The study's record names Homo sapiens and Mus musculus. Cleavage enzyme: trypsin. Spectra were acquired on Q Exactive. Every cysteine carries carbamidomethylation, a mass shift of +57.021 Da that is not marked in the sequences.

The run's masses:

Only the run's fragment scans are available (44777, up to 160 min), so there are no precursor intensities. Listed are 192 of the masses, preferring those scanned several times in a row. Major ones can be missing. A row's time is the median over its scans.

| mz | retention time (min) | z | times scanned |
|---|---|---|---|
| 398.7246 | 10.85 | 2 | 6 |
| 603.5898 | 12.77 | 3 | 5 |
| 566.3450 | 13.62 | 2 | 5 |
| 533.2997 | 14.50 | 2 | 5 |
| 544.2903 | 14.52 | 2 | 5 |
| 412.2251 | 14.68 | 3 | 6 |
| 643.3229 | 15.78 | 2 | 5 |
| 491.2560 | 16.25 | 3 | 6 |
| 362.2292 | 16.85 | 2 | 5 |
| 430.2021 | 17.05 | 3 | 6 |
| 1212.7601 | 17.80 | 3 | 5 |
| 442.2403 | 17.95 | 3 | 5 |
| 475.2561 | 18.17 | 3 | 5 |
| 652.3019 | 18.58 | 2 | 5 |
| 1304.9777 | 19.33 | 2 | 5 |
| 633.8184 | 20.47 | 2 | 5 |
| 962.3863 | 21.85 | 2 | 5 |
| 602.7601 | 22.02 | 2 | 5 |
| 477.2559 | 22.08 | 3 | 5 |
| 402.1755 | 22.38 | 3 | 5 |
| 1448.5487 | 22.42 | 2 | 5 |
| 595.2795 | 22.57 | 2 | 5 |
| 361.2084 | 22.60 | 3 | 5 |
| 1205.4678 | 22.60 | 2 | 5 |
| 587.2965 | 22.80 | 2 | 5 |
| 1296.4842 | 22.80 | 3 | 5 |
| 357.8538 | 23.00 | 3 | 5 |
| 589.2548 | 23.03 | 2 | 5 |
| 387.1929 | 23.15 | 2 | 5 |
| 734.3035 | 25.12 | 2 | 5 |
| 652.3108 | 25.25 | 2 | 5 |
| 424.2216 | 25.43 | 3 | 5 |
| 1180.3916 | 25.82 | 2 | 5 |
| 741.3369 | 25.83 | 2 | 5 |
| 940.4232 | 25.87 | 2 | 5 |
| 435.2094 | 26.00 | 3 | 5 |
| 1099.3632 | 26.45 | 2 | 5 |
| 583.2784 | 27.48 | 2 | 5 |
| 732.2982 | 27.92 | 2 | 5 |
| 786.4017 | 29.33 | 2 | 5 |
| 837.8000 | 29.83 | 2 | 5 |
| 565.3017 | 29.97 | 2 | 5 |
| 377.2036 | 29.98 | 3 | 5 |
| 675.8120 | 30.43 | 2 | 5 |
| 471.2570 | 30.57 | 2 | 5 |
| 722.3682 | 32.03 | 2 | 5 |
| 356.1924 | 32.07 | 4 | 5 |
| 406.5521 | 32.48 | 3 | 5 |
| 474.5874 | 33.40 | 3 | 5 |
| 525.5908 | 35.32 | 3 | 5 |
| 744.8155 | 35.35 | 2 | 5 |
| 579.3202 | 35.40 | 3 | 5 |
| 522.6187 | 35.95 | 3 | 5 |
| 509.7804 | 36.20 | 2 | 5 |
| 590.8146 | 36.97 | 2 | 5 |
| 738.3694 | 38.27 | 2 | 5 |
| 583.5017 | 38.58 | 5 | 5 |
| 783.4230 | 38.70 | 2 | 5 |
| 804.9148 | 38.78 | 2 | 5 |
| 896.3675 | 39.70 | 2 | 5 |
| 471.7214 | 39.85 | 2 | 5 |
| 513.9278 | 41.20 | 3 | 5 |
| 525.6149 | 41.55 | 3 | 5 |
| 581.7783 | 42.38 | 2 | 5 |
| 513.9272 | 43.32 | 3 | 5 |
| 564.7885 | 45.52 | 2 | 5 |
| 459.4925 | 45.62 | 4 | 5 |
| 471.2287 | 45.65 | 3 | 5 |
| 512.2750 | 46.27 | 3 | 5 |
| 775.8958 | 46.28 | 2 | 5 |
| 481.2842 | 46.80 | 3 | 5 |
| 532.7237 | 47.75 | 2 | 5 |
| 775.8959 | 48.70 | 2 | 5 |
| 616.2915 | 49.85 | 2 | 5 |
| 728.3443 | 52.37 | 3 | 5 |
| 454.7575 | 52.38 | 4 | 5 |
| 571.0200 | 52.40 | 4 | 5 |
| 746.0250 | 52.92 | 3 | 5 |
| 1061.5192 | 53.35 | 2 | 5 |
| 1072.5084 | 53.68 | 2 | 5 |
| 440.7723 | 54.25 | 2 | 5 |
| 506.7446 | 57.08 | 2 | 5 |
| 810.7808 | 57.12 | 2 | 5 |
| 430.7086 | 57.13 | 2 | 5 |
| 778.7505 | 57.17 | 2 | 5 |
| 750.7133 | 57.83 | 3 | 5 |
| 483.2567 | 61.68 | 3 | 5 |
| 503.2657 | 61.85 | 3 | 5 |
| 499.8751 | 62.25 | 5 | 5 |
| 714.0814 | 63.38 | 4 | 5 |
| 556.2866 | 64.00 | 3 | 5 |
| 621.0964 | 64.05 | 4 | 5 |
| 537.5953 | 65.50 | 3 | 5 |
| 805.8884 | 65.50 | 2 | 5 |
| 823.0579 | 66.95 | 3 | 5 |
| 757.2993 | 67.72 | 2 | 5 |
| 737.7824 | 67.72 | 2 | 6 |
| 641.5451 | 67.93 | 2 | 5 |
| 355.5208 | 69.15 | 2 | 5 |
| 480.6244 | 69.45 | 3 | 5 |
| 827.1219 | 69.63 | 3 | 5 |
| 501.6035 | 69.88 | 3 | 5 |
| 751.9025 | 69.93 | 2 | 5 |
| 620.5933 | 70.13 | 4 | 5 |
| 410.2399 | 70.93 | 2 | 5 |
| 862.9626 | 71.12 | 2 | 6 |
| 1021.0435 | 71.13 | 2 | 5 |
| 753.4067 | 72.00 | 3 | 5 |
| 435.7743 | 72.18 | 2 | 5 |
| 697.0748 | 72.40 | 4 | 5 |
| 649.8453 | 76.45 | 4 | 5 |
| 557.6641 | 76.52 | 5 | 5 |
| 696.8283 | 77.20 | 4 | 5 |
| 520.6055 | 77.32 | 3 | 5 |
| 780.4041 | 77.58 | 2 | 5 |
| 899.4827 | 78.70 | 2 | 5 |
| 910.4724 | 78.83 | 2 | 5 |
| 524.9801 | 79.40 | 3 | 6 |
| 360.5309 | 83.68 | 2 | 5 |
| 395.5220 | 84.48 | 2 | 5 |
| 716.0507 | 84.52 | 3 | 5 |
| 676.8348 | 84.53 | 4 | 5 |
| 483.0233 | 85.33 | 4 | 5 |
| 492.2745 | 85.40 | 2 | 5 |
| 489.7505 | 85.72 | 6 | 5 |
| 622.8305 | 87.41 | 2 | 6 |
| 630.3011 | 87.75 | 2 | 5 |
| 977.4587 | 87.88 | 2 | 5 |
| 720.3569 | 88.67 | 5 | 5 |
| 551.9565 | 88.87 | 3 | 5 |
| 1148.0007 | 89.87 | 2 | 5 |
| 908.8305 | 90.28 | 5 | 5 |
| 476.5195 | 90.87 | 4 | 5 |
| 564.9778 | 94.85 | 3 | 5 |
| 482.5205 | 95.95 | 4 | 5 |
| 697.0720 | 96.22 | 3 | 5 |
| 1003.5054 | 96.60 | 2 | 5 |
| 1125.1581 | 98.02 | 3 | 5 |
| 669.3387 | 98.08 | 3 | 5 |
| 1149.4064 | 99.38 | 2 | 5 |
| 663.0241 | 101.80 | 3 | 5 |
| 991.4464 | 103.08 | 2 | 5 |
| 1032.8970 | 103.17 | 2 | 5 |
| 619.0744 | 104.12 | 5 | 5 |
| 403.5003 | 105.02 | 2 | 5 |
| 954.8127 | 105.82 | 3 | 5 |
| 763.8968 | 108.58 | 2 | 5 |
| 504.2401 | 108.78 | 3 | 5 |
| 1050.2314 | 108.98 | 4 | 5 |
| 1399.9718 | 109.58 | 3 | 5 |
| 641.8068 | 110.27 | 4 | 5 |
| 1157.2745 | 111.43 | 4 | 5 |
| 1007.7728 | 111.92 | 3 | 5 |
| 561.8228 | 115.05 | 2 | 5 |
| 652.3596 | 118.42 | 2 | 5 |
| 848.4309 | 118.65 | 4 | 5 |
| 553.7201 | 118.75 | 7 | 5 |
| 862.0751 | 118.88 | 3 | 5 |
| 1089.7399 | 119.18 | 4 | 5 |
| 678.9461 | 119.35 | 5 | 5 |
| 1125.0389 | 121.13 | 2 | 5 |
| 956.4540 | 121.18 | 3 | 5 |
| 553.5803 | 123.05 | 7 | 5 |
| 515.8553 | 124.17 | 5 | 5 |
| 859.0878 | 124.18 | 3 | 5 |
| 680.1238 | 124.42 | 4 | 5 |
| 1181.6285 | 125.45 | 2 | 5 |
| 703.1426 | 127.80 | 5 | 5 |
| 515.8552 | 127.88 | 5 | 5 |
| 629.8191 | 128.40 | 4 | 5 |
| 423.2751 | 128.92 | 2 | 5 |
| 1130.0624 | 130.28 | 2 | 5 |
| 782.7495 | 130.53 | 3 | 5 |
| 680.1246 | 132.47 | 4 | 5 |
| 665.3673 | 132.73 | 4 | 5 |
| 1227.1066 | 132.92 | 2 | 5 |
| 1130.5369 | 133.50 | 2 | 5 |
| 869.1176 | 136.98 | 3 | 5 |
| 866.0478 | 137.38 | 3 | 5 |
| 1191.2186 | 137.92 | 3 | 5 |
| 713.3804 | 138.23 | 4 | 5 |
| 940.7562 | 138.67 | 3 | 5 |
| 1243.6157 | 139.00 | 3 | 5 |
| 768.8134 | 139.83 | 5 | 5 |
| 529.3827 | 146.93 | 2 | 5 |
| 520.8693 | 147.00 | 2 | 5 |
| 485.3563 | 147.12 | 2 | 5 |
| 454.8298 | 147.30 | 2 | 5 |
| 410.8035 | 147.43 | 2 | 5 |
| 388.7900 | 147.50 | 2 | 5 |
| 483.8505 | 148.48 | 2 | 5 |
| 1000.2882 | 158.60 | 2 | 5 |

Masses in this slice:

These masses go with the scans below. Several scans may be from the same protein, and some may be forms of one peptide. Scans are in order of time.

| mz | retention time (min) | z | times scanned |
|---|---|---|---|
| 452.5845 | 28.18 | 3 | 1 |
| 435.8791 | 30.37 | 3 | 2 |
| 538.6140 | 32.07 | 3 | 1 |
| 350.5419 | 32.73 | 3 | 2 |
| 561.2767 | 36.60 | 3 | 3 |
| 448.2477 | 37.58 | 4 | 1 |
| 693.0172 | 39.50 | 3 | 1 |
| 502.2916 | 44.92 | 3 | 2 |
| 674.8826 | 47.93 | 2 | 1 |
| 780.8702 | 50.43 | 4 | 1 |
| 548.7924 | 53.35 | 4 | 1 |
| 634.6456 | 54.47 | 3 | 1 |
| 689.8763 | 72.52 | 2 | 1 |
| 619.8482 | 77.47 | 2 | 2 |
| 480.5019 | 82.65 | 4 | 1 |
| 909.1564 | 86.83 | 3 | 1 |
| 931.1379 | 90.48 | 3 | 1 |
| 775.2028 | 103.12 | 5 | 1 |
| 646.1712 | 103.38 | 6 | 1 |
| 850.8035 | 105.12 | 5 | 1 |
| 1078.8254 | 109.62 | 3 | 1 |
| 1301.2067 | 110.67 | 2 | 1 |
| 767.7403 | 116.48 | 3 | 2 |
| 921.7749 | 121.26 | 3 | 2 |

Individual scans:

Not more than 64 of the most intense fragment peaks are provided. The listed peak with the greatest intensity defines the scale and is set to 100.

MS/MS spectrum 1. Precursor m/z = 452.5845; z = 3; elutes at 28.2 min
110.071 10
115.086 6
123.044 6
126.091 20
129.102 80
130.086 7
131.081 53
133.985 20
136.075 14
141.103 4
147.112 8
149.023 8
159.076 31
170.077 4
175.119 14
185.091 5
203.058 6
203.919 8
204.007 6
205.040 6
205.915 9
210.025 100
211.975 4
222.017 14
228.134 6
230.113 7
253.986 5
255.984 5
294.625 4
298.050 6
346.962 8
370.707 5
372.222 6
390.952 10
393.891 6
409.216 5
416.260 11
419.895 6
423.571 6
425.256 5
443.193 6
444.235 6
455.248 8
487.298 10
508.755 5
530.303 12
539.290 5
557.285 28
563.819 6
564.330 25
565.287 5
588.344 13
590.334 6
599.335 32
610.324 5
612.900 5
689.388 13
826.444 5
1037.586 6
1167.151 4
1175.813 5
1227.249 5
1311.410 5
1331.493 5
Best candidate: SAAAKTHTTALAGR
Match confidence: very strong
Explained peaks:
- immonium H, 110.071
- a_2, 131.081
- b_2, 159.076
- y_1, 175.119
- b_3, 230.113
- internal-AAKT, 372.222
- y_4, 416.260
- y_13+++, 423.571
- y_9-H2O++, 455.248
- y_5, 487.298
- y_11++, 563.819
- y_6, 588.344
- y_12-H2O++, 590.334
- y_12++, 599.335
- y_7, 689.388
- y_8, 826.444
- y_10-H2O, 1037.586

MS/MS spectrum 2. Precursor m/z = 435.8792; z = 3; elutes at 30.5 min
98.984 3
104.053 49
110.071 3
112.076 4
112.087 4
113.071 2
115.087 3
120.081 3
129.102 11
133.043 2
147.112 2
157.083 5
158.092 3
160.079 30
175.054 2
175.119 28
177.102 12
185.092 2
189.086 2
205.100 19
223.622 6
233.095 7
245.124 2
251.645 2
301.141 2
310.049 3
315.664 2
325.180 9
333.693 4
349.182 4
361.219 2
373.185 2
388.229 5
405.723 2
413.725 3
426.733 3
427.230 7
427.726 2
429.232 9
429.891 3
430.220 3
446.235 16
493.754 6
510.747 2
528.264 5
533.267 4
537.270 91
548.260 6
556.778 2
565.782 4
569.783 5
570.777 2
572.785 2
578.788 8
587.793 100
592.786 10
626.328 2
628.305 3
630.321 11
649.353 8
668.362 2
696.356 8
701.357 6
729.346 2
Best candidate: MTSERAPSPSSR
Match confidence: very strong
Explained peaks:
- immonium M, 104.053
- immonium R-NH3, 112.087
- y_1-NH3, 158.092
- y_1, 175.119
- internal-PS, 185.092
- internal-TS, 189.086
- a_2, 205.100
- y_4++, 223.622
- b_2, 233.095
- y_2-NH3, 245.124
- y_6++, 315.664
- y_3, 349.182
- internal-SER, 373.185
- y_8++, 429.232
- y_4, 446.235
- y_9++, 493.754
- y_10-H2O++, 528.264
- y_5, 533.267
- y_10++, 537.270
- y_11-H2O++, 578.788
- y_11++, 587.793
- y_6, 630.321
- y_7, 701.357

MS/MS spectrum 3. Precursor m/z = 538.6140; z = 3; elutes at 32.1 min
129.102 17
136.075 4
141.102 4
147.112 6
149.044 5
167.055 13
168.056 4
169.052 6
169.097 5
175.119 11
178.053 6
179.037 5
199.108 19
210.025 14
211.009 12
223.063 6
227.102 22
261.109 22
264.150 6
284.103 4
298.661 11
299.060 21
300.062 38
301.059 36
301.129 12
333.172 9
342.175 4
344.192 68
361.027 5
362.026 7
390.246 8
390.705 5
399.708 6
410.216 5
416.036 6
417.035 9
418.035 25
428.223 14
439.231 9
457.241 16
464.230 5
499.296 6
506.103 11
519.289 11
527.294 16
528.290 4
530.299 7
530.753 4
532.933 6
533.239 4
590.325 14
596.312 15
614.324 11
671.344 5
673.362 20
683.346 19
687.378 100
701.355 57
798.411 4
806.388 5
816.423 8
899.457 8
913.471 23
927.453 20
Best candidate: RSPSVSSPEPAEKSR
Match confidence: very strong
Explained peaks:
- internal-PA-CO, 141.102
- internal-PA, 169.097
- y_1, 175.119
- internal-PE-CO, 199.108
- internal-PE, 227.102
- b_5++, 264.150
- b_6-H2O++, 298.661
- b_7-H2O++, 342.175
- y_6++, 344.192
- y_3, 390.246
- b_8-H2O++, 390.705
- b_8++, 399.708
- b_4-H2O, 410.216
- b_4, 428.223
- y_8++, 457.241
- b_9++, 464.230
- a_5, 499.296
- y_4, 519.289
- b_5, 527.294
- precursor-NH3+++, 532.933
- y_5, 590.325
- b_6-H2O, 596.312
- b_6, 614.324
- a_7, 673.362
- b_7-H2O, 683.346
- y_6, 687.378
- b_7, 701.355
- b_8, 798.411
- y_7, 816.423
- a_9, 899.457
- y_8, 913.471
- b_9, 927.453

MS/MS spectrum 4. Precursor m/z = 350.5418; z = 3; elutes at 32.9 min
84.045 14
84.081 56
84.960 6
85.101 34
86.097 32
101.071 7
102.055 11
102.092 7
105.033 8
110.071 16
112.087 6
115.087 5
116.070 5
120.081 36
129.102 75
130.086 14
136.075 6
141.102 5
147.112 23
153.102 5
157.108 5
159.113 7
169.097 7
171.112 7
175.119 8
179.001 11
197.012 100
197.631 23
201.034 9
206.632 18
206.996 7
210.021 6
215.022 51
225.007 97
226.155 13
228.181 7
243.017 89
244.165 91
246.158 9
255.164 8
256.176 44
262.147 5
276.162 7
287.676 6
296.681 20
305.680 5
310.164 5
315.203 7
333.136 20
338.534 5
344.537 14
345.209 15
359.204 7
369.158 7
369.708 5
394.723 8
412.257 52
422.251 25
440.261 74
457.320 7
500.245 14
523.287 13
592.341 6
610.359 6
Best candidate: RVPSPTPAPK
Match confidence: very strong
Explained peaks:
- immonium K-NH3, 84.081
- immonium R-NH3, 112.087
- b_2-NH3++, 120.081
- y_1-H2O, 129.102
- y_1-NH3, 130.086
- y_1, 147.112
- y_4++, 206.632
- y_2-H2O, 226.155
- a_2, 228.181
- y_2, 244.165
- b_2, 256.176
- y_6++, 305.680
- y_3, 315.203
- precursor-H2O+++, 344.537
- b_7-H2O++, 359.204
- b_8-H2O++, 394.723
- y_4, 412.257
- b_4-H2O, 422.251
- b_4, 440.261
- y_6-H2O, 592.341
- y_6, 610.359

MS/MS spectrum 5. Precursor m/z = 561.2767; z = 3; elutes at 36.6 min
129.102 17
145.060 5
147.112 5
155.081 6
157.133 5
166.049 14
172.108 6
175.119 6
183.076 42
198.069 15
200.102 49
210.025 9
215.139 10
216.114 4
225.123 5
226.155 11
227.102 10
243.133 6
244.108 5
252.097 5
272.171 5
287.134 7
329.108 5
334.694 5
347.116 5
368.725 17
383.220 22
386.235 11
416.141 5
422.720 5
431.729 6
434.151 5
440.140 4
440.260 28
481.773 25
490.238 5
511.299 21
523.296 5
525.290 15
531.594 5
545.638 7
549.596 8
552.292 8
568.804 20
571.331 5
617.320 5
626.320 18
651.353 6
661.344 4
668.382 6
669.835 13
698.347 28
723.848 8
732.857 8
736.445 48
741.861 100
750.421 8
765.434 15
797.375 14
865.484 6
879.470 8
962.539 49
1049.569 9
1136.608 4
Best candidate: AQSGSDSSPEPKAPAPR
Match confidence: very strong
Explained peaks:
- internal-SG, 145.060
- y_3++, 172.108
- y_1, 175.119
- b_2-NH3, 183.076
- b_2, 200.102
- internal-PK, 226.155
- internal-PE, 227.102
- y_2, 272.171
- b_3, 287.134
- y_7++, 368.725
- y_4, 440.260
- y_9++, 481.773
- y_5, 511.299
- y_10++, 525.290
- y_11++, 568.804
- y_12++, 626.320
- y_13++, 669.835
- y_14++, 698.347
- y_15-H2O++, 732.857
- y_7, 736.445
- y_15++, 741.861
- y_16-NH3++, 797.375
- y_8, 865.484
- y_9, 962.539
- y_10, 1049.569
- y_11, 1136.608

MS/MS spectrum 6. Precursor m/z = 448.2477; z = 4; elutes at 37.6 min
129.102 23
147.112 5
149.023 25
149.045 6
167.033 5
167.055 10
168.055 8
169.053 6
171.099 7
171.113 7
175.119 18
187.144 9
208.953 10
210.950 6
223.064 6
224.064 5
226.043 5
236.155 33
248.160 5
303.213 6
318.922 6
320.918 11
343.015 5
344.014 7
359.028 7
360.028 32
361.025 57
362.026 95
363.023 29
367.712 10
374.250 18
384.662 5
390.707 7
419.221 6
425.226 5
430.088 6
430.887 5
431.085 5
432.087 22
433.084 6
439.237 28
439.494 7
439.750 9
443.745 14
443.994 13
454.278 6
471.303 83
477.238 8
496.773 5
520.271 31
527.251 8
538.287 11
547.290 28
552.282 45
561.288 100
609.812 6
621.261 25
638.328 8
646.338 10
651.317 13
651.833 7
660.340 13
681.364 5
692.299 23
Best candidate: EAVREGRPPEPTPAKR
Match confidence: strong
Explained peaks:
- y_1, 175.119
- y_4++, 236.155
- y_2, 303.213
- y_3, 374.250
- b_7-H2O++, 390.707
- precursor-H2O++++, 443.745
- precursor-NH3++++, 443.994
- y_4-NH3, 454.278
- y_4, 471.303
- b_10-H2O++, 552.282
- b_10++, 561.288
- b_11++, 609.812
- b_12++, 660.340

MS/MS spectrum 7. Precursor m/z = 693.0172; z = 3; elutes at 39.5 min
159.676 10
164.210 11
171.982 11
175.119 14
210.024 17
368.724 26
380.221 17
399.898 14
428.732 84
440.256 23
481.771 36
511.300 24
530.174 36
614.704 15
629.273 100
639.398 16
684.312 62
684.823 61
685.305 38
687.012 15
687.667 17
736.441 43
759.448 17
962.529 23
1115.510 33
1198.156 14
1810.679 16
Against scan 5, this peptide measures about 395.22 Da heavier. Recurring here: that scan's y_1, y_4, y_5, y_7, y_7++, y_9 and y_9++.
Best candidate: AAPRAQSGSDSSPEPKAPAPR
Match confidence: strong
Explained peaks:
- y_1, 175.119
- y_7++, 368.724
- y_4, 440.256
- y_9++, 481.771
- y_5, 511.300
- y_6, 639.398
- precursor-H2O+++, 687.012
- y_7, 736.441
- y_9, 962.529
- b_12, 1115.510

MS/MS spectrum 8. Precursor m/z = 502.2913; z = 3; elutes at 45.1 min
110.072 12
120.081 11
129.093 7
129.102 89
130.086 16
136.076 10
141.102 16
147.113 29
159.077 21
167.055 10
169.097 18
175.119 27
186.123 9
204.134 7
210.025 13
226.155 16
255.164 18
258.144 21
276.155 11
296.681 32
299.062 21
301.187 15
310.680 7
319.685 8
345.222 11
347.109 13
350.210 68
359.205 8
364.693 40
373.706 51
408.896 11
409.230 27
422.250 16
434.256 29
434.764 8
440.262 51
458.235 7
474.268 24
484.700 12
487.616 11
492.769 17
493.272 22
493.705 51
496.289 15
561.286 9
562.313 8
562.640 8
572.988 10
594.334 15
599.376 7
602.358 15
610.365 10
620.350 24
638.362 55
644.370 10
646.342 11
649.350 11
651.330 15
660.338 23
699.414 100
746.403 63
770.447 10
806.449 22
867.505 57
Compared with scan 4, the neutral mass is about 455.25 Da heavier. Shared peaks include scan 4's b_4. Moved by the same mass, divided by the ion's charge: scan 4's y_1 to 602.358 (y_5 here), y_2 to 699.414 (y_6 here), y_3 to 770.447 (y_7 here), y_4 to 867.505 (y_8 here), y_4++ to 434.256 (y_8++ here).
Best candidate: RVPSPTPAPKEAVR
Match confidence: very strong
Explained peaks:
- y_1, 175.119
- b_6-H2O++, 310.680
- b_6++, 319.685
- y_3, 345.222
- y_6++, 350.210
- b_7-H2O++, 359.205
- b_4-H2O, 422.250
- y_8++, 434.256
- b_4, 440.262
- y_4, 474.268
- precursor-H2O+++, 496.289
- y_5, 602.358
- a_6, 610.365
- b_6-H2O, 620.350
- b_6, 638.362
- y_6, 699.414
- y_7, 770.447
- b_8, 806.449
- y_8, 867.505

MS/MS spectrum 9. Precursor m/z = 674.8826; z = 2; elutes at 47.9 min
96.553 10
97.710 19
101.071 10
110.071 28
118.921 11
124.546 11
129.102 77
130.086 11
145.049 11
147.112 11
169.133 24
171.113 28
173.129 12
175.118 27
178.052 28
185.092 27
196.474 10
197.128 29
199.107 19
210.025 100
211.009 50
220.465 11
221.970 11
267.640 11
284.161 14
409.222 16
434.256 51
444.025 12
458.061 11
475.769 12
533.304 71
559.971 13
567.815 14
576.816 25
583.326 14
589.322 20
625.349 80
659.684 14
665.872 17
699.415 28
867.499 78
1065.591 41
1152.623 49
Relative to scan 8, this peptide measures about 156.10 Da lighter. Shared peaks include scan 8's y_1, y_6, y_8 and y_8++. Moved by the same mass: scan 8's b_4 to 284.161 (b_3 here).
Best candidate: VPSPTPAPKEAVR
Match confidence: very strong
Explained peaks:
- a_2, 169.133
- internal-AV, 171.113
- y_1, 175.118
- internal-PS, 185.092
- b_2, 197.128
- internal-PT, 199.107
- b_3, 284.161
- y_8++, 434.256
- y_9-H2O++, 475.769
- y_10++, 533.304
- y_11-H2O++, 567.815
- y_11++, 576.816
- y_12++, 625.349
- precursor-H2O++, 665.872
- y_6, 699.415
- y_8, 867.499
- y_10, 1065.591
- y_11, 1152.623

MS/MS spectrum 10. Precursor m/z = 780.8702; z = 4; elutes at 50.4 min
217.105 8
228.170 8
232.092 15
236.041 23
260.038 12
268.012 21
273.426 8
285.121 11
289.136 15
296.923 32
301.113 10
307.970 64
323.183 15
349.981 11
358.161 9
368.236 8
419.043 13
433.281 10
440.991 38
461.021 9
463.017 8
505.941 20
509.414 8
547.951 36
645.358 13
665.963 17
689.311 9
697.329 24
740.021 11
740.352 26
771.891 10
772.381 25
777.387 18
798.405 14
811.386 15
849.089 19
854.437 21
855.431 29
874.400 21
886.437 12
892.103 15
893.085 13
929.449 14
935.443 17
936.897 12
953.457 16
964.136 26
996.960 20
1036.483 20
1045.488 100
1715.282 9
Best candidate: SGSSQELDVKPSASPQERSESDSSPDSKAK
Match confidence: strong
Explained peaks:
- b_3, 232.092
- b_4-H2O, 301.113
- y_6++, 323.183
- internal-ELD, 358.161
- y_4, 433.281
- y_6, 645.358
- b_7, 689.311
- y_13++, 697.329
- y_21+++, 740.021
- y_21+++ iso1, 740.352
- y_23+++, 811.386
- y_24+++, 849.089
- y_16++, 874.400
- y_25+++, 892.103
- y_18++, 953.457
- y_19++, 996.960
- y_20-H2O++, 1036.483
- y_20++, 1045.488

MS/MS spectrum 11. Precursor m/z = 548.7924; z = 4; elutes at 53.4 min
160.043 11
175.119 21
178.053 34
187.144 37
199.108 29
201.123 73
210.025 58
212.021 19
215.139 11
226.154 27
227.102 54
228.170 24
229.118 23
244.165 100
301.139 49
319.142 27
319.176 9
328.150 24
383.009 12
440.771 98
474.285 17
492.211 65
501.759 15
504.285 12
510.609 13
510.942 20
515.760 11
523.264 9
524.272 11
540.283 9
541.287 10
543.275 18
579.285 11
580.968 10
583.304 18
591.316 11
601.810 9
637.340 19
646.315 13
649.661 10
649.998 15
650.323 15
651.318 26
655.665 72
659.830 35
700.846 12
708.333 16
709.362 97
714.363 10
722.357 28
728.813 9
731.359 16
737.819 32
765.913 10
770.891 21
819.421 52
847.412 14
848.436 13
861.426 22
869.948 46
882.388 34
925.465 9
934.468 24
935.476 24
Best candidate: VKPETPPRQSHSGSISPYPK
Match confidence: very strong
Explained peaks:
- y_2-H2O, 226.154
- b_2, 228.170
- y_2, 244.165
- internal-PET, 328.150
- y_4, 504.285
- y_5, 591.316
- b_18+++, 650.323
- y_18+++, 655.665
- y_13++, 722.357
- y_14++, 770.891
- y_15++, 819.421
- y_8, 848.436
- y_16-NH3++, 861.426
- y_16++, 869.948
- y_17-H2O++, 925.465
- y_17++, 934.468
- y_9, 935.476

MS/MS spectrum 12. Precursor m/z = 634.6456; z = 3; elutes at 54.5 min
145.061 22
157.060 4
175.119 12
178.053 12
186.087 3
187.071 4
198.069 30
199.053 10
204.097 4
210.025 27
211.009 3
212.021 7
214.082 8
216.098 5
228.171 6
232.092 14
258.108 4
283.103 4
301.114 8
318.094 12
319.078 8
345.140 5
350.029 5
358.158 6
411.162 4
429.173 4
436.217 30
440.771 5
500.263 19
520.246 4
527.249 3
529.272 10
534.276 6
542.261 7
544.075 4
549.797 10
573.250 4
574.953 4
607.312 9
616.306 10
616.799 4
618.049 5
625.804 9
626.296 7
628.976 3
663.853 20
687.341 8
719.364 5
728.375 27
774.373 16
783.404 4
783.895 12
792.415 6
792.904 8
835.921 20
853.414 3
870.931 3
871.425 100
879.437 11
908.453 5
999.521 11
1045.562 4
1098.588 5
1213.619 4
Best candidate: SGSSQELDVKPSASPQER
Match confidence: very strong
Explained peaks:
- b_2, 145.061
- y_1, 175.119
- a_3, 204.097
- b_3-H2O, 214.082
- internal-SQ, 216.098
- internal-VK, 228.171
- b_3, 232.092
- internal-QE, 258.108
- b_4-H2O, 301.114
- internal-SQE, 345.140
- internal-ELD, 358.158
- b_5-H2O, 429.173
- y_8++, 436.217
- y_9++, 500.263
- y_4, 529.272
- y_10++, 549.797
- y_11++, 607.312
- y_5, 616.306
- y_12++, 663.853
- y_6, 687.341
- y_13-H2O++, 719.364
- y_13++, 728.375
- y_7, 774.373
- y_14-H2O++, 783.404
- y_14-NH3++, 783.895
- y_15++, 835.921
- y_8-H2O, 853.414
- y_8, 871.425
- y_16++, 879.437
- y_9, 999.521
- y_10, 1098.588
- y_11, 1213.619

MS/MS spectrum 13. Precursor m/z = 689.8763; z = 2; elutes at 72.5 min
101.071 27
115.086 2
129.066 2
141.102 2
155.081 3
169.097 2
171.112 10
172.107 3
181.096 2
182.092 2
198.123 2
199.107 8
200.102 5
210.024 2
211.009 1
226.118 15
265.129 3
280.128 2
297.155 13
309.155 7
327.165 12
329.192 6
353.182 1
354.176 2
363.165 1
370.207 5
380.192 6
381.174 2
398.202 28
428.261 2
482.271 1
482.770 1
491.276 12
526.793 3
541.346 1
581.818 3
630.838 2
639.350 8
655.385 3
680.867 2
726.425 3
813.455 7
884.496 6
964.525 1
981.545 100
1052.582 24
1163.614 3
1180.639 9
Best candidate: TPQAPASANLVGPR
Match confidence: very strong
Explained peaks:
- immonium Q, 101.071
- internal-AP-CO, 141.102
- internal-GP, 155.081
- internal-AP, 169.097
- a_2, 171.112
- internal-QA-CO, 172.107
- b_2-H2O, 181.096
- internal-PQ-CO, 198.123
- b_2, 199.107
- internal-QA, 200.102
- internal-PQ, 226.118
- internal-PQA, 297.155
- b_3-H2O, 309.155
- b_3, 327.165
- y_3, 329.192
- a_4, 370.207
- b_4-H2O, 380.192
- b_4-NH3, 381.174
- b_4, 398.202
- y_4, 428.261
- y_10-H2O++, 482.271
- y_10-H2O++ iso1, 482.770
- y_10++, 491.276
- y_11++, 526.793
- y_5, 541.346
- y_12-H2O++, 581.818
- y_13-NH3++, 630.838
- y_13++, 639.350
- y_6, 655.385
- precursor-H2O++, 680.867
- y_7, 726.425
- y_8, 813.455
- y_9, 884.496
- y_10-NH3, 964.525
- y_10, 981.545
- y_11, 1052.582
- y_12-NH3, 1163.614
- y_12, 1180.639

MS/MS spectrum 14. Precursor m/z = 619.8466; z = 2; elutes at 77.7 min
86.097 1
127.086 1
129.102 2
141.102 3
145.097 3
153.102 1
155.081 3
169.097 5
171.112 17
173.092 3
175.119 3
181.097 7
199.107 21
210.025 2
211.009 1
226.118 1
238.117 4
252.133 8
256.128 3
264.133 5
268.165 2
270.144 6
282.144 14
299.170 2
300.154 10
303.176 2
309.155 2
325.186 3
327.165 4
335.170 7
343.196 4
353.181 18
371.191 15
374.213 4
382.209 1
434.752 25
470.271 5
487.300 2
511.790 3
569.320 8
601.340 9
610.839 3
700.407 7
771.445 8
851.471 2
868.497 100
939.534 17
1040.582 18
Best candidate: TPTAPAVNLAGAR
Match confidence: very strong
Explained peaks:
- immonium L/I, 86.097
- internal-AP-CO, 141.102
- internal-TA-CO, 145.097
- internal-TA-H2O, 155.081
- internal-AP, 169.097
- a_2, 171.112
- internal-TA, 173.092
- y_1, 175.119
- b_2-H2O, 181.097
- b_2, 199.107
- internal-PTA-H2O, 252.133
- internal-PAV, 268.165
- internal-PTA, 270.144
- b_3-H2O, 282.144
- internal-NLA, 299.170
- b_3, 300.154
- y_3, 303.176
- a_4, 343.196
- b_4-H2O, 353.181
- b_4, 371.191
- y_4, 374.213
- internal-PAVN, 382.209
- y_9++, 434.752
- y_10++, 470.271
- y_5, 487.300
- y_11-H2O++, 511.790
- y_12++, 569.320
- y_6, 601.340
- precursor-H2O++, 610.839
- y_7, 700.407
- y_8, 771.445
- y_9-NH3, 851.471
- y_9, 868.497
- y_10, 939.534
- y_11, 1040.582

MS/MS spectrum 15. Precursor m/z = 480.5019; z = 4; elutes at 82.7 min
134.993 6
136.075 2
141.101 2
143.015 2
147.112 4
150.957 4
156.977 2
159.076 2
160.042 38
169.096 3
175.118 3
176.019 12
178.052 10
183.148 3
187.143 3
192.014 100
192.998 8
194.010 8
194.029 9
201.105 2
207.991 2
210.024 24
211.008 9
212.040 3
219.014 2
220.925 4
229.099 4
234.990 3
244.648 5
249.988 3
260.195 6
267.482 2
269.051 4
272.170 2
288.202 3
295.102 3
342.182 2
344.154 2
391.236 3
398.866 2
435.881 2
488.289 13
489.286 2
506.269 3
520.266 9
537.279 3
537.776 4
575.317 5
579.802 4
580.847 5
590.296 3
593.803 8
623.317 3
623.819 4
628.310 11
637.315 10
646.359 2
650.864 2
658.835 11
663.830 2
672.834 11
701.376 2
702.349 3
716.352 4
Best candidate: SPIRQDRGEFSASPMLK
Match confidence: very strong
Explained peaks:
- y_1, 147.112
- y_4++, 244.648
- y_2, 260.195
- internal-PML, 342.182
- y_3, 391.236
- y_4, 488.289
- b_9++, 520.266
- y_5, 575.317
- b_10++, 593.803
- b_11-H2O++, 628.310
- b_11++, 637.315
- y_6, 646.359
- b_12-H2O++, 663.830
- b_12++, 672.834
- b_13++, 716.352

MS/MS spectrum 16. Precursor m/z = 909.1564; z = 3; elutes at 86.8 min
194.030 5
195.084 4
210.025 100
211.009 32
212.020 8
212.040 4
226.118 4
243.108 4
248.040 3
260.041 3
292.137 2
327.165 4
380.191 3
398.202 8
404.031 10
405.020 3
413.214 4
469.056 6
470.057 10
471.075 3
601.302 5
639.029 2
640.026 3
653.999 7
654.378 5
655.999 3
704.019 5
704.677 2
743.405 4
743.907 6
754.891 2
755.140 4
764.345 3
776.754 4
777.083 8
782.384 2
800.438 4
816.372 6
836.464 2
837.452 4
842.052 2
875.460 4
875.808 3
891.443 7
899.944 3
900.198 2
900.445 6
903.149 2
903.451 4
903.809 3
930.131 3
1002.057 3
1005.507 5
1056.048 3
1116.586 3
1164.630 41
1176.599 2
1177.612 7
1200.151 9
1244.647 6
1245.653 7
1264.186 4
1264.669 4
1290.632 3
Best candidate: TPQAPASANLVGPR(me)SAHATAPVNIAGSR
Match confidence: very weak
Explained peaks:
- b_3, 327.165
- b_4-H2O, 380.191
- b_4, 398.202
- y_25+++, 800.438
- precursor-H2O+++, 903.149
- y_24++, 1164.630
- y_12-NH3, 1176.599
- y_25++, 1200.151
- y_26++, 1264.186
- y_13, 1264.669

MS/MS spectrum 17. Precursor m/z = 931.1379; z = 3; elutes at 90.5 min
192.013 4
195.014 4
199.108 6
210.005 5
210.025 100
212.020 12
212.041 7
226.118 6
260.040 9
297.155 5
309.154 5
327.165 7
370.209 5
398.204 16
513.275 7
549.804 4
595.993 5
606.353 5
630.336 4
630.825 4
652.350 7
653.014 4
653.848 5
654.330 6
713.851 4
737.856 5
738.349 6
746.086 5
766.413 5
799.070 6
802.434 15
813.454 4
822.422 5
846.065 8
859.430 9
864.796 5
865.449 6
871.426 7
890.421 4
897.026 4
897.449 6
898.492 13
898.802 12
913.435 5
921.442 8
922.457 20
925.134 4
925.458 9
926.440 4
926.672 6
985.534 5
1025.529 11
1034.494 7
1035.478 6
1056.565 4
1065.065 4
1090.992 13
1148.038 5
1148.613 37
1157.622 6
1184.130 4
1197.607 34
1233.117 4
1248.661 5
Best candidate: TPQAPASANLVGPRSAHAT(ph)APVNIAGSR
Match confidence: very weak
Lower-ranked matches: TPQAPASANLVGPRS(ph)AHATAPVNIAGSR, very weak
Explained peaks (best match):
- b_2, 199.108
- internal-PQA, 297.155
- b_3-H2O, 309.154
- b_3, 327.165
- a_4, 370.209
- b_4, 398.204
- y_8, 813.454
- y_25+++, 822.422
- y_17++, 871.426
- y_27+++, 897.449
- precursor-H3PO4+++, 898.492
- precursor-H2O+++, 925.134
- precursor-NH3+++, 925.458
- y_20-H3PO4++, 985.534
- y_20-H2O++, 1025.529
- y_24-H3PO4++, 1148.613
- y_25-H3PO4++, 1184.130
- y_24++, 1197.607
- y_25++, 1233.117

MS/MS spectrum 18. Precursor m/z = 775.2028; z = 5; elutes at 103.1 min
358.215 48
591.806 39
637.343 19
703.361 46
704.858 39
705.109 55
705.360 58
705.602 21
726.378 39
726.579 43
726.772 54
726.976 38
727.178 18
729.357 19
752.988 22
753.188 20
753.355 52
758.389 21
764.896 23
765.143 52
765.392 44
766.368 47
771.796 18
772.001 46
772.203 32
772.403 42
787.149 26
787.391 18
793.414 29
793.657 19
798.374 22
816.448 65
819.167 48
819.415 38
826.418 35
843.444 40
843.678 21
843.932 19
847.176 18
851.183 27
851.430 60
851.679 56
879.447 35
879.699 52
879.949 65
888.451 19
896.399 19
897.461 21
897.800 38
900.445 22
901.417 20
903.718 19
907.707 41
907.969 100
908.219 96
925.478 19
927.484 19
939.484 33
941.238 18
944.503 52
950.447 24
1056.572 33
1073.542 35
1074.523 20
Best candidate: LMLLEKDVNPGGKEETPGQRPAVTETHQLAELNEK
Match confidence: weak
Explained peaks:
- b_3, 358.215
- y_10++, 591.806
- y_6, 703.361
- y_33^5, 726.378
- y_33^5 iso1, 726.579
- precursor-NH3^5, 771.796
- precursor-NH3^5 iso1, 772.001
- precursor-NH3^5 iso2, 772.203
- precursor-NH3^5 iso3, 772.403
- y_7, 816.448
- y_22+++, 826.418
- b_25+++, 897.461
- b_25+++ iso1, 897.800
- y_8-NH3, 927.484
- y_26+++, 939.484
- y_8, 944.503
- b_9, 1056.572

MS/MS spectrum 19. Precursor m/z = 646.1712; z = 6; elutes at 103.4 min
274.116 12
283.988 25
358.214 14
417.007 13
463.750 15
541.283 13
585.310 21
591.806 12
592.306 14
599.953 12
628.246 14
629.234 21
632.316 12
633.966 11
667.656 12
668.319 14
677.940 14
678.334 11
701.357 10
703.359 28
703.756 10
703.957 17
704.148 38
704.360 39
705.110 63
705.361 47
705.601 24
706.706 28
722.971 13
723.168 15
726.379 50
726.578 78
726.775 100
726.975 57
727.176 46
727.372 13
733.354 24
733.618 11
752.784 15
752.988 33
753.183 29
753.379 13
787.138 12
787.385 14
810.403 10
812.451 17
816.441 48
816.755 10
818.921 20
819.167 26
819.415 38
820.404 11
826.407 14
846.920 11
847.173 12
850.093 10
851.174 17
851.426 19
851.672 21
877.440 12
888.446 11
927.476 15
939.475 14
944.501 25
Best candidate: LMLLEKDVNPGGKEETPGQRPAVTETHQLAELNEK
Match confidence: strong
Explained peaks:
- b_3, 358.214
- y_8-H2O++, 463.750
- y_9++, 541.283
- y_10++, 591.806
- y_10++ iso1, 592.306
- y_5, 632.316
- y_6, 703.359
- y_19+++, 706.706
- y_7, 816.441
- b_15-NH3++, 818.921
- y_22+++, 826.407
- y_8-NH3, 927.476
- y_26+++, 939.475
- y_8, 944.501

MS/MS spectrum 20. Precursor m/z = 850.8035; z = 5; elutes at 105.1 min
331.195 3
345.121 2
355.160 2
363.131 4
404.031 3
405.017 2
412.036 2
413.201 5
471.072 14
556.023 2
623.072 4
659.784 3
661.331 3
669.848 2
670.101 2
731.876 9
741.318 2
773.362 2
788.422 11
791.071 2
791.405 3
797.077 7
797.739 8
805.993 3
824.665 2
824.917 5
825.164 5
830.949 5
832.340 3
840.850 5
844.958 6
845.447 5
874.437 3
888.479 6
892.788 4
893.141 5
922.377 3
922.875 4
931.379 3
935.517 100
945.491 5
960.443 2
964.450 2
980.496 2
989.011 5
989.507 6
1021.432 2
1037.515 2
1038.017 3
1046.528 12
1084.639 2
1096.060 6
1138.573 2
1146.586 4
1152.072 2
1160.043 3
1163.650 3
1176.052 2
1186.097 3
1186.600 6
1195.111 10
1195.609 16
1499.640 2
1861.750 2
Best candidate: SGMSPEQSRFQSDSSSYPTVDSNSLLGQSRLETAESKEK
Match confidence: strong
Explained peaks:
- b_4-H2O, 345.121
- internal-PEQ, 355.160
- b_4, 363.131
- internal-PTVD, 413.201
- y_13++, 731.876
- y_14++, 788.422
- y_22+++, 797.077
- b_16-H2O++, 840.850
- y_15++, 844.958
- y_16++, 888.479
- b_17-H2O++, 922.377
- b_17-NH3++, 922.875
- b_17++, 931.379
- y_17++, 945.491
- y_18-NH3++, 980.496
- y_18++, 989.011
- y_18++ iso1, 989.507
- b_19-H2O++, 1021.432
- y_19-H2O++, 1037.515
- y_19-NH3++, 1038.017
- y_19++, 1046.528
- y_20++, 1096.060
- y_21++, 1146.586
- y_22-H2O++, 1186.097
- y_22-NH3++, 1186.600
- y_22++, 1195.111
- y_22++ iso1, 1195.609
- b_17, 1861.750

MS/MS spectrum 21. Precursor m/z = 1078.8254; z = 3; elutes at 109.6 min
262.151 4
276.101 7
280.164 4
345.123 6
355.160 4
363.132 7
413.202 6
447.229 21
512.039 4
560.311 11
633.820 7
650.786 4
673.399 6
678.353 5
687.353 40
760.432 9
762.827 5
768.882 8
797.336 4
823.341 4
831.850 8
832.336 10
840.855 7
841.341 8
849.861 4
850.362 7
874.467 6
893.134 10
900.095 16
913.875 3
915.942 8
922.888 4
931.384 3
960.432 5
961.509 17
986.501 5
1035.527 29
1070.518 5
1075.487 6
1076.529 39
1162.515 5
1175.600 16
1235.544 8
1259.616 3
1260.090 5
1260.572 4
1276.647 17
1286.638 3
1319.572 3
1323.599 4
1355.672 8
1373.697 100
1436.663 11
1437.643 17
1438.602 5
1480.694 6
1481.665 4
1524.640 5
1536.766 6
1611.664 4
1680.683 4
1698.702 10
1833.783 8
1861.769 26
Compared with scan 20, the neutral mass is about 1015.53 Da lighter. Recurring here: that scan's b_4, b_17 and b_17++. Moved by the same mass, divided by the ion's charge: that scan's y_22++ to 687.353 (y_13++ here).
Best candidate: SGMSPEQSRFQSDSSSYPTVDSNSLLGQSR
Match confidence: very strong
Explained peaks:
- y_2, 262.151
- b_3, 276.101
- b_4-H2O, 345.123
- internal-PEQ, 355.160
- b_4, 363.132
- internal-PTVD, 413.202
- y_4, 447.229
- y_5, 560.311
- y_6, 673.399
- y_13-H2O++, 678.353
- y_13++, 687.353
- y_7, 760.432
- b_14++, 762.827
- y_14++, 768.882
- b_15-H2O++, 797.336
- b_16-H2O++, 840.855
- b_16-NH3++, 841.341
- b_16++, 849.861
- b_16++ iso1, 850.362
- y_8, 874.467
- b_17-NH3++, 922.888
- b_17++, 931.384
- b_9, 960.432
- y_9, 961.509
- y_10, 1076.529
- y_11, 1175.600
- b_11, 1235.544
- y_12, 1276.647
- y_24++, 1323.599
- y_13-H2O, 1355.672
- y_13, 1373.697
- y_26++, 1436.663
- b_14, 1524.640
- y_14, 1536.766
- b_15, 1611.664
- b_16-H2O, 1680.683
- b_16, 1698.702
- b_17, 1861.769

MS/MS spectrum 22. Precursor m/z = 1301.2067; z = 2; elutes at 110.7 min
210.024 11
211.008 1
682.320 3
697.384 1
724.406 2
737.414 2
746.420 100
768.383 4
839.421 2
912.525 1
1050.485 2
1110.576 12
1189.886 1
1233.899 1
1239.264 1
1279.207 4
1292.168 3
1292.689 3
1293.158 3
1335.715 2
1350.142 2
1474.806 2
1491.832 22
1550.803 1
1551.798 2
Best candidate: TAVAPSAVNLADPRTPTAPAVNLAGAR
Match confidence: weak
Explained peaks:
- b_8, 697.384
- y_15-H2O++, 737.414
- y_15++, 746.420
- b_12, 1110.576
- precursor-NH3++, 1292.689
- y_15-NH3, 1474.806
- y_15, 1491.832

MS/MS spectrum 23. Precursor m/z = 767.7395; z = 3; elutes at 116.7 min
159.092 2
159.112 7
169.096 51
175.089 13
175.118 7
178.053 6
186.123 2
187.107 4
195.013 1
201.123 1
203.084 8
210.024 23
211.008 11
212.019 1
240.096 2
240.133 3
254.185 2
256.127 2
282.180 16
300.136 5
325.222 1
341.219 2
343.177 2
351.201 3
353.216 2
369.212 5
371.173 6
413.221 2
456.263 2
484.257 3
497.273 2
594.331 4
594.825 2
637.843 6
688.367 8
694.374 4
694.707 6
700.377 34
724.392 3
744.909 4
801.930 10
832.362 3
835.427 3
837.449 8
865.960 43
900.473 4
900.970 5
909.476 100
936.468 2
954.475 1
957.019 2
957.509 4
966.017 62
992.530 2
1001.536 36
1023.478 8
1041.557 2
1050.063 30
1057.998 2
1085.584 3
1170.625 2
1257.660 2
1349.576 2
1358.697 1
Best candidate: MAPALSGANLTSPRVPLSAYER
Match confidence: very strong
Explained peaks:
- internal-AP, 169.096
- a_2, 175.089
- y_1, 175.118
- internal-LS, 201.123
- b_2, 203.084
- internal-APA, 240.133
- internal-PAL, 282.180
- b_3, 300.136
- a_4, 343.177
- internal-APAL, 353.216
- internal-PALS, 369.212
- b_4, 371.173
- a_5, 456.263
- b_5, 484.257
- internal-PALSGA, 497.273
- y_10++, 594.331
- y_11++, 637.843
- y_12++, 688.367
- y_20+++, 700.377
- y_13++, 744.909
- y_14++, 801.930
- y_7, 835.427
- y_15++, 837.449
- y_16++, 865.960
- y_17-H2O++, 900.473
- y_17-NH3++, 900.970
- y_17++, 909.476
- y_18-H2O++, 957.019
- y_18-NH3++, 957.509
- y_18++, 966.017
- y_19-H2O++, 992.530
- y_19++, 1001.536
- y_20-NH3++, 1041.557
- y_20++, 1050.063
- y_21++, 1085.584
- y_10-NH3, 1170.625
- y_11-NH3, 1257.660
- y_12-NH3, 1358.697

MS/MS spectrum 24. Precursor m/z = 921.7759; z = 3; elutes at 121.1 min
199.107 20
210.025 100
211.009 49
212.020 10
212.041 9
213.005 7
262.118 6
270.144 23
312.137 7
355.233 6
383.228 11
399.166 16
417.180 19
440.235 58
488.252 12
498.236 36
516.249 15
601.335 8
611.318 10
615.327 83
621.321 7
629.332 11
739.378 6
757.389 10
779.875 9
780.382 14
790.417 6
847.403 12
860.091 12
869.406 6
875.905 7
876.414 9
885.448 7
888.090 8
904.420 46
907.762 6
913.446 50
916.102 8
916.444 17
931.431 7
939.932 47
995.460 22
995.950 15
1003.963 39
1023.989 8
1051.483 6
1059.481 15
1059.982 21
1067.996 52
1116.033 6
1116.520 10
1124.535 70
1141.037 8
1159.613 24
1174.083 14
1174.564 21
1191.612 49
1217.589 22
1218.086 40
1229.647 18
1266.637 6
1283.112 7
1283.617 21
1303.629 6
Best candidate: TPMSVLQQAGGSMMDGPGPRIPDHQR
Match confidence: strong
Explained peaks:
- b_2, 199.107
- b_3-H2O, 312.137
- b_4-H2O, 399.166
- b_4, 417.180
- y_3, 440.235
- a_5, 488.252
- b_5-H2O, 498.236
- b_5, 516.249
- a_6, 601.335
- b_6-H2O, 611.318
- y_11++, 615.327
- b_6, 629.332
- b_7-H2O, 739.378
- b_7, 757.389
- y_15++, 847.403
- y_16++, 875.905
- y_16++ iso1, 876.414
- b_8, 885.448
- y_25+++, 888.090
- y_17++, 904.420
- precursor-NH3+++, 916.102
- precursor-NH3+++ iso1, 916.444
- y_18-NH3++, 931.431
- y_18++, 939.932
- y_19-NH3++, 995.460
- y_19++, 1003.963
- y_20-NH3++, 1059.481
- y_20-NH3++ iso1, 1059.982
- y_20++, 1067.996
- y_21-NH3++, 1116.033
- y_21++, 1124.535
- y_22++, 1174.083
- y_23++, 1217.589
- y_23++ iso1, 1218.086
- y_11, 1229.647
- y_24++, 1283.112
- y_24++ iso1, 1283.617

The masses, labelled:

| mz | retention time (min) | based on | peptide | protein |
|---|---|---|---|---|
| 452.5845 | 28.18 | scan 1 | SAAAKTHTTALAGR | SRRM2 |
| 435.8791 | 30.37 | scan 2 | MTSERAPSPSSR | SRRM2 |
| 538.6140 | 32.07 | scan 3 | RSPSVSSPEPAEKSR | SRRM2 |
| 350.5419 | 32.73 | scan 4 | RVPSPTPAPK | SRRM2 |
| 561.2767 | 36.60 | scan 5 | AQSGSDSSPEPKAPAPR | SRRM2 |
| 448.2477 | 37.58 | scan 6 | EAVREGRPPEPTPAKR | SRRM2 |
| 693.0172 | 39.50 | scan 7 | AAPRAQSGSDSSPEPKAPAPR | SRRM2 |
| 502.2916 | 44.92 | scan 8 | RVPSPTPAPKEAVR | SRRM2 |
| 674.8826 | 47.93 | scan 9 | VPSPTPAPKEAVR | SRRM2 |
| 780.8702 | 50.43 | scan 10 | SGSSQELDVKPSASPQERSESDSSPDSKAK | SRRM2 |
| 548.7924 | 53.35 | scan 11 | VKPETPPRQSHSGSISPYPK | SRRM2 |
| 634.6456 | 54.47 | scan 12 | SGSSQELDVKPSASPQER | SRRM2 |
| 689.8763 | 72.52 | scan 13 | TPQAPASANLVGPR | SRRM2 |
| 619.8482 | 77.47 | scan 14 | TPTAPAVNLAGAR | SRRM2 |
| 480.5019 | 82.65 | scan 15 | SPIRQDRGEFSASPMLK | SRRM2 |
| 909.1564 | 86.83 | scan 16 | TPQAPASANLVGPR(me)SAHATAPVNIAGSR (only a guess) | SRRM2, if the peptide is right |
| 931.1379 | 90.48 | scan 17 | TPQAPASANLVGPRSAHAT(ph)APVNIAGSR (only a guess) | SRRM2, if the peptide is right |
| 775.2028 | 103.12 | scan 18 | LMLLEKDVNPGGKEETPGQRPAVTETHQLAELNEK (uncertain) | SRRM2, if the peptide is right |
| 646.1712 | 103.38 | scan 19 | LMLLEKDVNPGGKEETPGQRPAVTETHQLAELNEK | SRRM2 |
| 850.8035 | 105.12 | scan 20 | SGMSPEQSRFQSDSSSYPTVDSNSLLGQSRLETAESKEK | SRRM2 |
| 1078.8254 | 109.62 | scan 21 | SGMSPEQSRFQSDSSSYPTVDSNSLLGQSR | SRRM2 |
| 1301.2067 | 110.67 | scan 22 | TAVAPSAVNLADPRTPTAPAVNLAGAR (uncertain) | SRRM2, if the peptide is right |
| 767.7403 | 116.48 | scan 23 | MAPALSGANLTSPRVPLSAYER | SRRM2 |
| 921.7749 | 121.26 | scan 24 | TPMSVLQQAGGSMMDGPGPRIPDHQR | SRRM2 |

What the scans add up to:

- Scans 1, 2, 3, 4, 5, 6, 7, 8, 9, 10, 11, 12, 13, 14, 15, 19, 20, 21, 23 and 24: 20 peptides of Serine/arginine repetitive matrix protein 2 (SRRM2, Q9UQ35, Homo sapiens). These scans cover residues 96-130, 281-294, 979-998, 1112-1167, 1539-1568, 1610-1630, 1726-1740, 2144-2169, 2289-2301, 2329-2342, 2371-2392, 2419-2430 and 2578-2603 of its 2752 residues. Scans 16, 17, 18 and 22 may belong here too.